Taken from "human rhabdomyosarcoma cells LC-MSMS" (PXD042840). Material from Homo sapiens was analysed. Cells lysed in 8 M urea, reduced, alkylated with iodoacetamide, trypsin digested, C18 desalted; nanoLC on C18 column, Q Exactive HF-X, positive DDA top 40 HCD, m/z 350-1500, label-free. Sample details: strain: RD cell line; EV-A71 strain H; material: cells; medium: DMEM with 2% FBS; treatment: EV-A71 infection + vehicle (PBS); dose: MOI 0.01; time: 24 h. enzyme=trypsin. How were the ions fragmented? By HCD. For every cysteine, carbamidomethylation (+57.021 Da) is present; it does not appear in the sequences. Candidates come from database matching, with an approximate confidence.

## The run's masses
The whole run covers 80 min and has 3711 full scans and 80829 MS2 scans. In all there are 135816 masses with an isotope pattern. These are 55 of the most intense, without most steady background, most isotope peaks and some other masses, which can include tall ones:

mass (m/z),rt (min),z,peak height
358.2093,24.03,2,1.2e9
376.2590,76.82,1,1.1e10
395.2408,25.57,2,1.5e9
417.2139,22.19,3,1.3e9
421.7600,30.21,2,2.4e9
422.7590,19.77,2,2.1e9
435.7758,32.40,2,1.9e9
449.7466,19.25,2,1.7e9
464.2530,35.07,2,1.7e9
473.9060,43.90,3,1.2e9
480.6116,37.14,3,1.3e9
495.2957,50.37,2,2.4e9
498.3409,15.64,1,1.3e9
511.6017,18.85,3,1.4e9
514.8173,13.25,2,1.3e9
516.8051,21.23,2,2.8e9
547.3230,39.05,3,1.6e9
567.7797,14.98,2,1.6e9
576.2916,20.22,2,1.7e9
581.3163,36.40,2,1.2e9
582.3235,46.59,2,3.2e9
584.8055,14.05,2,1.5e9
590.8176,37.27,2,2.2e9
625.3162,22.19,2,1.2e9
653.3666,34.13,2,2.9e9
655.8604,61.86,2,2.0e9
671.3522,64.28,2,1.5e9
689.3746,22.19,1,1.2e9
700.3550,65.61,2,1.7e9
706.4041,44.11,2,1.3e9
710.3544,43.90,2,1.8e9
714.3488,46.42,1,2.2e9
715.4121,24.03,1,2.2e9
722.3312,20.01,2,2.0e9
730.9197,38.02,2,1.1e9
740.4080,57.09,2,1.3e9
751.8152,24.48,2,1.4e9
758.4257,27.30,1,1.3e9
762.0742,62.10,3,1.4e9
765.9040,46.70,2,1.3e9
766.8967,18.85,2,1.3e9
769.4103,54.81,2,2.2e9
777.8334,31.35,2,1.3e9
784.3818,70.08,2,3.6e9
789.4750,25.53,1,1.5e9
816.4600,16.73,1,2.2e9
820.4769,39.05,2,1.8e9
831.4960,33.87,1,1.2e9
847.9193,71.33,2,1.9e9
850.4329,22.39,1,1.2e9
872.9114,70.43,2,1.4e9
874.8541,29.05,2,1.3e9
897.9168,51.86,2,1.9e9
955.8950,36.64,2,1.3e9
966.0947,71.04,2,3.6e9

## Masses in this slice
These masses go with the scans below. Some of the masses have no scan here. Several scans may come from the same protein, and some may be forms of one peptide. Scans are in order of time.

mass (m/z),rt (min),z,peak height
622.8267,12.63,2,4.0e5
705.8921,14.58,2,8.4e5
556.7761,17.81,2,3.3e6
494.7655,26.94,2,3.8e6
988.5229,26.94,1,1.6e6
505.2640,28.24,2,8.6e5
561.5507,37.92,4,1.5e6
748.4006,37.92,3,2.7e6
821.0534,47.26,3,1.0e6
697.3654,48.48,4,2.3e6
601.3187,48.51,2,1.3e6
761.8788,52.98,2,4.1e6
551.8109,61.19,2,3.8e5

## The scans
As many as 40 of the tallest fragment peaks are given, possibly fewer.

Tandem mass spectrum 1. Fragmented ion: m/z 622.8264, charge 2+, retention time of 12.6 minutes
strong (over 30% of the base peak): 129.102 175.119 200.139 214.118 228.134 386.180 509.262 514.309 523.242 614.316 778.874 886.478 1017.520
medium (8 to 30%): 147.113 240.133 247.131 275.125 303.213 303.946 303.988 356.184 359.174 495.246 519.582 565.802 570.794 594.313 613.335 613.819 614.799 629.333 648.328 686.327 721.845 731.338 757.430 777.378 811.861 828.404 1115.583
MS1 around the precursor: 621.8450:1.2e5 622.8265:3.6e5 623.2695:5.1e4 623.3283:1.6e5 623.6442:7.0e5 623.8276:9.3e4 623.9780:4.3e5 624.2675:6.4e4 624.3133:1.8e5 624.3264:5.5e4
Proposed peptide: NLMEKDPNKR
Chance of being right: 99%
From: Calcium/calmodulin-dependent protein kinase type 1D (CAMK1D, Q8IU85)
Ions assigned: 175.119: y1+ | 200.139: a2+ | 228.134: b2+ | 303.213: y2+ | 359.174: b3+ | 509.262: y8++ | 514.309: y4+ | 565.802: y9++ | 613.819: parent-H2O++ | 614.316: parent-NH3++ | 629.333: y5+ | 731.338: b6+ | 757.430: y6+ | 886.478: y7+ | 1017.520: y8+

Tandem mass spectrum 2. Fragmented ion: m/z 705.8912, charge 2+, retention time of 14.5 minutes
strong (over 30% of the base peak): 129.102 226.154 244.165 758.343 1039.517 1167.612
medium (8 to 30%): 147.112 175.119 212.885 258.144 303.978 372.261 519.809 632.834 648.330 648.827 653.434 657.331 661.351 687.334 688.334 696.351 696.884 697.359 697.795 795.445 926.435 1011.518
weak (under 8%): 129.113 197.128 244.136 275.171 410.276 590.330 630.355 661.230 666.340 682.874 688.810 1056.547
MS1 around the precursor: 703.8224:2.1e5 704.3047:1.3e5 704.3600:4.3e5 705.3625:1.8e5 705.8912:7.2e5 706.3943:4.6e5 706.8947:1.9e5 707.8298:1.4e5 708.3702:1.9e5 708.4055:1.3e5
Proposed peptide: LSGN(+0.98)NRDPALKPK
Chance of being right: 75%
Competing matches: LSGNN(+0.98)RDPALKPK (20%)
These differ only in where the modification sits.
From: RNA demethylase ALKBH5 (ALKBH5, Q6P6C2)
Ions assigned for the leading candidate: 129.102: y1-H2O+ | 129.113: R immonium | 147.112: y1+ | 226.154: y2-H2O+ | 244.165: y2+ | 258.144: b3+ | 372.261: y3+ | 410.276: internal-PALK | 519.809: y9++ | 632.834: b12++ | 653.434: y6+ | 696.884: parent-H2O++ | 758.343: b7+ | 926.435: b9+ | 1011.518: a10+ | 1039.517: b10+ | 1167.612: b11+

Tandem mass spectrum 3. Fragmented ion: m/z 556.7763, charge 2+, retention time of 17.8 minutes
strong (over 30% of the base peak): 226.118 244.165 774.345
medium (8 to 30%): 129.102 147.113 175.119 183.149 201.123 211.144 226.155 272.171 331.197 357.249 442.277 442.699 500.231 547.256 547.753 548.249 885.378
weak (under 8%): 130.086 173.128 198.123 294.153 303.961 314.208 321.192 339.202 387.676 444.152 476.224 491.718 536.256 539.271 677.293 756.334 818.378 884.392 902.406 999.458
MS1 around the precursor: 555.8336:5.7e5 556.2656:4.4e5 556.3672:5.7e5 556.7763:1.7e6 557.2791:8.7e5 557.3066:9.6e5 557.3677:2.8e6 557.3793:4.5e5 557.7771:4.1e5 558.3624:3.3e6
Proposed peptide: LPQPEGCPSK
Chance of being right: 95%
From: Inactive tyrosine-protein kinase 7 (PTK7, Q13308)
Ions assigned: 129.102: y1-H2O+ | 130.086: y1-NH3+ | 147.113: y1+ | 183.149: a2+ | 198.123: internal-PQ-CO | 211.144: b2+ | 226.118: internal-PQ | 321.192: b3-H2O+ | 331.197: y3+ | 339.202: b3+ | 387.676: y7++ | 442.699: y8-H2O++ | 444.152: internal-PEGC | 491.718: y9-NH3++ | 500.231: y9++ | 548.249: y5+ | 677.293: y6+ | 756.334: y7-H2O+ | 774.345: y7+ | 884.392: y8-H2O+ | 885.378: y8-NH3+ | 902.406: y8+ | 999.458: y9+

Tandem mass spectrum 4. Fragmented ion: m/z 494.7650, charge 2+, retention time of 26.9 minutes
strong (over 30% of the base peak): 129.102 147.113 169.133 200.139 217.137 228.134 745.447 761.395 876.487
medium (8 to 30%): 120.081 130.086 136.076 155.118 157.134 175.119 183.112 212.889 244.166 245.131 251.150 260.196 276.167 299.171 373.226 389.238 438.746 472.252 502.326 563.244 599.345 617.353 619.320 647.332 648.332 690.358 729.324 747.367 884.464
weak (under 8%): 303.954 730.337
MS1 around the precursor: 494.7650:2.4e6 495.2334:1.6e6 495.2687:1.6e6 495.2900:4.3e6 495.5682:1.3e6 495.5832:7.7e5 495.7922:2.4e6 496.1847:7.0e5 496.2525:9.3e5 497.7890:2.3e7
Proposed peptide: NIAAFGGNPK
Chance of being right: 99%
From: Cholinesterase (BCHE, P06276)
Ions assigned: 120.081: F immonium | 129.102: y1-H2O+ | 130.086: y1-NH3+ | 147.113: y1+ | 200.139: a2+ | 228.134: b2+ | 244.166: y2+ | 299.171: b3+ | 472.252: y5+ | 619.320: y6+ | 690.358: y7+ | 761.395: y8+
Probably mixed in: LMKEILDK [z=2] - 245.131: b2+ | 373.226: b3+ | 617.353: y5+ | 745.447: y6+ | 876.487: y7+

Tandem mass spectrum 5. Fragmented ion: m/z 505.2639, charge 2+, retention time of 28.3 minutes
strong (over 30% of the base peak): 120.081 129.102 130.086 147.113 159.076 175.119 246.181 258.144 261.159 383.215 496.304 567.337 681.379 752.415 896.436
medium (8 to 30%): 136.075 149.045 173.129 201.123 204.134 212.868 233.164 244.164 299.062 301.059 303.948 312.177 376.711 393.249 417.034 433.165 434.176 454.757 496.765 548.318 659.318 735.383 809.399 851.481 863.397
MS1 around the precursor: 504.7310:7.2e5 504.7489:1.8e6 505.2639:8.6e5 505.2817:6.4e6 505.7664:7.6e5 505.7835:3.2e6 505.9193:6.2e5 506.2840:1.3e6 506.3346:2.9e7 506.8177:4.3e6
Proposed peptide: RELEMFGK
Chance of being right: 80%
Competing matches: LSGYEEALK (5%); other (15%)
Another sequence also explains some of the peaks.
From: Inactive tyrosine-protein kinase 7 (PTK7, Q13308), if the peptide is right
Ions assigned for the leading candidate: 120.081: F immonium | 129.102: y1-H2O+ | 130.086: y1-NH3+ | 147.113: y1+ | 204.134: y2+ | 659.318: b5+ | 863.397: b7+

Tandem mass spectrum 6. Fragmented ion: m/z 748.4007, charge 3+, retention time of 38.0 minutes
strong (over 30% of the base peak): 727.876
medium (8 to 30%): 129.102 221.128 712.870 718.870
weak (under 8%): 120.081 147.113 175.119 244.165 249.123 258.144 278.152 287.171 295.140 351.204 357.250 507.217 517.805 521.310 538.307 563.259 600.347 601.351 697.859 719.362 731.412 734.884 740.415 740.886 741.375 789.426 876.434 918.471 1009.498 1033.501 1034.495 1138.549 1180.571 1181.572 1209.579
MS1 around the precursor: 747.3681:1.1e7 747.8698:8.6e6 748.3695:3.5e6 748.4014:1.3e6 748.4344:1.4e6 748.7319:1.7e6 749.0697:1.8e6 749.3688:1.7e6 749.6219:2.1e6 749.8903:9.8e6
Proposed peptide: KLVHDKELAAEDEQVFLMK
Chance of being right: 90%
From: Cytoplasmic dynein 1 light intermediate chain 2 (DYNC1LI2, O43237)
Ions assigned: 120.081: F immonium | 129.102: y1-H2O+ | 147.113: y1+ | 278.152: y2+ | 517.805: b9++ | 538.307: y4+ | 918.471: b16-NH3++ | 1009.498: y8+ | 1138.549: y9+ | 1209.579: y10+

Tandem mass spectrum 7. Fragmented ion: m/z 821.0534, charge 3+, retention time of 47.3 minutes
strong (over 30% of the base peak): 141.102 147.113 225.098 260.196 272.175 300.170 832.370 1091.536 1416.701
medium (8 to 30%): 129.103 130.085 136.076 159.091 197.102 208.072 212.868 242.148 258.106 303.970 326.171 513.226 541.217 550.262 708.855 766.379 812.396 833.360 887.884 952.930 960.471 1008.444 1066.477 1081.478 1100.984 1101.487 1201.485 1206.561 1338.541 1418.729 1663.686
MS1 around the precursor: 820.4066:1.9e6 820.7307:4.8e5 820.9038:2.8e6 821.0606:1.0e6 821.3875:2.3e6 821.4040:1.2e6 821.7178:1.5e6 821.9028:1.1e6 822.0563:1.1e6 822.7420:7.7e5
Proposed peptide: IWEQIQPDLHTN(+0.98)DECVATYK
Chance of being right: 75%
Competing matches: other (25%)
From: Aminoacyl tRNA synthase complex-interacting multifunctional protein 1 (AIMP1, Q12904), if the peptide is right
Ions assigned: 129.103: y1-H2O+ | 130.085: y1-NH3+ | 136.076: Y immonium | 147.113: y1+ | 159.091: W immonium | 272.175: a2+ | 300.170: b2+ | 326.171: internal-PDL | 832.370: y14++ | 887.884: y15-NH3++ | 952.930: y16++ | 1008.444: y17-NH3++ | 1081.478: y18++ | 1201.485: y10+ | 1338.541: y11+ | 1663.686: y14+

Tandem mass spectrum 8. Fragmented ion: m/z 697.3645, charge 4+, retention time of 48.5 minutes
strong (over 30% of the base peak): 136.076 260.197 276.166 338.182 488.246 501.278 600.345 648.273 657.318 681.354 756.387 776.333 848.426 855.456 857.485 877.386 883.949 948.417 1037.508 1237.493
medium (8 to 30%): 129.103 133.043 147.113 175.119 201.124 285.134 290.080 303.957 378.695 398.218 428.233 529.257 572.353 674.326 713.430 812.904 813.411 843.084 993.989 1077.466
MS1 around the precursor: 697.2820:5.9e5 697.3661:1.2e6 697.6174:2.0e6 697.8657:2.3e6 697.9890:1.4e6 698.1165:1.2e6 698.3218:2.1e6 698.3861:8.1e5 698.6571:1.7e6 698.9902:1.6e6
Proposed peptide: RGSVTVLSGYAADEITHCIRPQDIK
Chance of being right: 90%
From: RNA demethylase ALKBH5 (ALKBH5, Q6P6C2)
Ions assigned: 129.103: y1-H2O+ | 133.043: C(cam) immonium | 136.076: Y immonium | 147.113: y1+ | 260.197: y2+ | 501.278: b5+ | 572.353: a6+ | 600.345: b6+ | 713.430: b7+ | 812.904: y13++ | 813.411: y13++ isotope | 843.084: b23+++ | 848.426: y14++ | 857.485: b9+ | 883.949: y15++ | 993.989: y17++ | 1037.508: y18++
Probably mixed in: HFIMQVVCEATQCPDTR [z=3] - 175.119: y1+ | 276.166: y2+ | 285.134: b2+ | 398.218: b3+ | 488.246: y4+ | 529.257: b4+ | 648.273: y5+ | 657.318: b5+ | 756.387: b6+ | 776.333: y6+ | 855.456: b7+ | 877.386: y7+ | 948.417: y8+ | 1077.466: y9+ | 1237.493: y10+

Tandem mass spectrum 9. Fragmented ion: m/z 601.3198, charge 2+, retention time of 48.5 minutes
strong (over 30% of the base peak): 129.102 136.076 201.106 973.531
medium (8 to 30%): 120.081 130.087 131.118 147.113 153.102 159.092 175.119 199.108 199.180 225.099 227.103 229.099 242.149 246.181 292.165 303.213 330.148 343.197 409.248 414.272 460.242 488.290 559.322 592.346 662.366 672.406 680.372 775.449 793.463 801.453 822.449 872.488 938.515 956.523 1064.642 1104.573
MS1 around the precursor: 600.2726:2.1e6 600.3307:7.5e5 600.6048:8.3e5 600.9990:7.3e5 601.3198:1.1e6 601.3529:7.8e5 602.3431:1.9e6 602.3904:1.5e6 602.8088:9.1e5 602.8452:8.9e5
Proposed peptide: PMTAELAEALR
Chance of being right: 99%
From: Contactin-associated protein 1 (CNTNAP1, P78357)
Ions assigned: 175.119: y1+ | 201.106: a2+ | 229.099: b2+ | 330.148: b3+ | 488.290: y4+ | 559.322: y5+ | 672.406: y6+ | 801.453: y7+ | 872.488: y8+ | 973.531: y9+ | 1104.573: y10+

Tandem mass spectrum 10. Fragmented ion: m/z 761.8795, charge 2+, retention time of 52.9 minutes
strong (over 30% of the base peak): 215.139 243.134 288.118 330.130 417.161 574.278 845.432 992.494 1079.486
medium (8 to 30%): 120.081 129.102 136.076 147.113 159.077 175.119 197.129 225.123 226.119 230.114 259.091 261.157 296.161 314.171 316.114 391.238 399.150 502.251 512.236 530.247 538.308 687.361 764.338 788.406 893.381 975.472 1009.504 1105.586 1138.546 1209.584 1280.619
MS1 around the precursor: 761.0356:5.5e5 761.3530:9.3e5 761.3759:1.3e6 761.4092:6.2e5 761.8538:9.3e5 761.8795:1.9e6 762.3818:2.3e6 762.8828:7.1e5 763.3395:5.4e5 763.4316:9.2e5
Compared with scan 6, the neutral mass is about 720.44 Da lighter. The peaks in common include that scan's y1+, y4+, y8+, y9+ and y10+.
Proposed peptide: ELAAEDEQVFLMK
Chance of being right: 99%
From: Cytoplasmic dynein 1 light intermediate chain 2 (DYNC1LI2, O43237)
Ions assigned: 120.081: F immonium | 129.102: y1-H2O+ | 147.113: y1+ | 215.139: a2+ | 225.123: b2-H2O+ | 243.134: b2+ | 296.161: b3-H2O+ | 314.171: b3+ | 316.114: internal-AED | 391.238: y3+ | 538.308: y4+ | 1009.504: y8+ | 1138.546: y9+ | 1209.584: y10+ | 1280.619: y11+
Probably mixed in: VDDLSVEWDAMGGK [z=2] - 261.157: y3+ | 330.130: b3+ | 530.247: b5+ | 764.338: y7+ | 893.381: y8+ | 1079.486: y10+

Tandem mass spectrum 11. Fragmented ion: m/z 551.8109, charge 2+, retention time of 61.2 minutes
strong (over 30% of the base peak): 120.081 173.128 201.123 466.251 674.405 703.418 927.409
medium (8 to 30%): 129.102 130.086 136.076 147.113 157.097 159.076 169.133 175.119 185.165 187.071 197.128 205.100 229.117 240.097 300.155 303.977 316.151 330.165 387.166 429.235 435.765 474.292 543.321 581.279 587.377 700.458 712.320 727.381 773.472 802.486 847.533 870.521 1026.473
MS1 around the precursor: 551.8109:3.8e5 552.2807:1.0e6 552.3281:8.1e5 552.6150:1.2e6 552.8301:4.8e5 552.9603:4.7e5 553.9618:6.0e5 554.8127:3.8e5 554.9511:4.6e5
Proposed peptide: TMPVAMALLR
Chance of being right: 90%
From: Transcription initiation factor TFIID subunit 2 (TAF2, Q6P1X5)
Ions assigned: 175.119: y1+ | 205.100: a2+ | 435.765: y8++ | 674.405: y6+ | 773.472: y7+ | 870.521: y8+
Probably mixed in: SIVTDLVSQMDPHGR [z=3] - 201.123: b2+ | 466.251: y4+ | 581.279: y5+ | 712.320: y6+ | 927.409: y8+

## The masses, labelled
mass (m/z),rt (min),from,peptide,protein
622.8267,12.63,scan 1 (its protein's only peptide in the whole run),NLMEKDPNKR,CAMK1D (rests on one peptide)
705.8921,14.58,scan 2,LSGN(+0.98)NRDPALKPK (site uncertain),ALKBH5
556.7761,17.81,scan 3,LPQPEGCPSK,PTK7
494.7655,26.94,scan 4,NIAAFGGNPK,BCHE
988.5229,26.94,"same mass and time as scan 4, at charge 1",NIAAFGGNPK,BCHE
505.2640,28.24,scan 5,RELEMFGK (uncertain),"PTK7, if the peptide is right"
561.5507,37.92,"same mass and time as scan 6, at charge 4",KLVHDKELAAEDEQVFLMK,DYNC1LI2
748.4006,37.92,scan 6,KLVHDKELAAEDEQVFLMK,DYNC1LI2
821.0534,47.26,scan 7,IWEQIQPDLHTN(+0.98)DECVATYK (uncertain),"AIMP1, if the peptide is right"
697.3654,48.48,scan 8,RGSVTVLSGYAADEITHCIRPQDIK,ALKBH5
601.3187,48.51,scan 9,PMTAELAEALR,CNTNAP1
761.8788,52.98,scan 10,ELAAEDEQVFLMK,DYNC1LI2
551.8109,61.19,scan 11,TMPVAMALLR,TAF2

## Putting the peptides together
- Scans 2 and 8: 2 peptides of RNA demethylase ALKBH5 (ALKBH5, Q6P6C2). These scans cover residues 250-274 and 311-323 of its 394 residues.
- Scans 6 and 10: 2 peptides of Cytoplasmic dynein 1 light intermediate chain 2 (DYNC1LI2, O43237). These scans cover residues 347-365 of its 492 residues.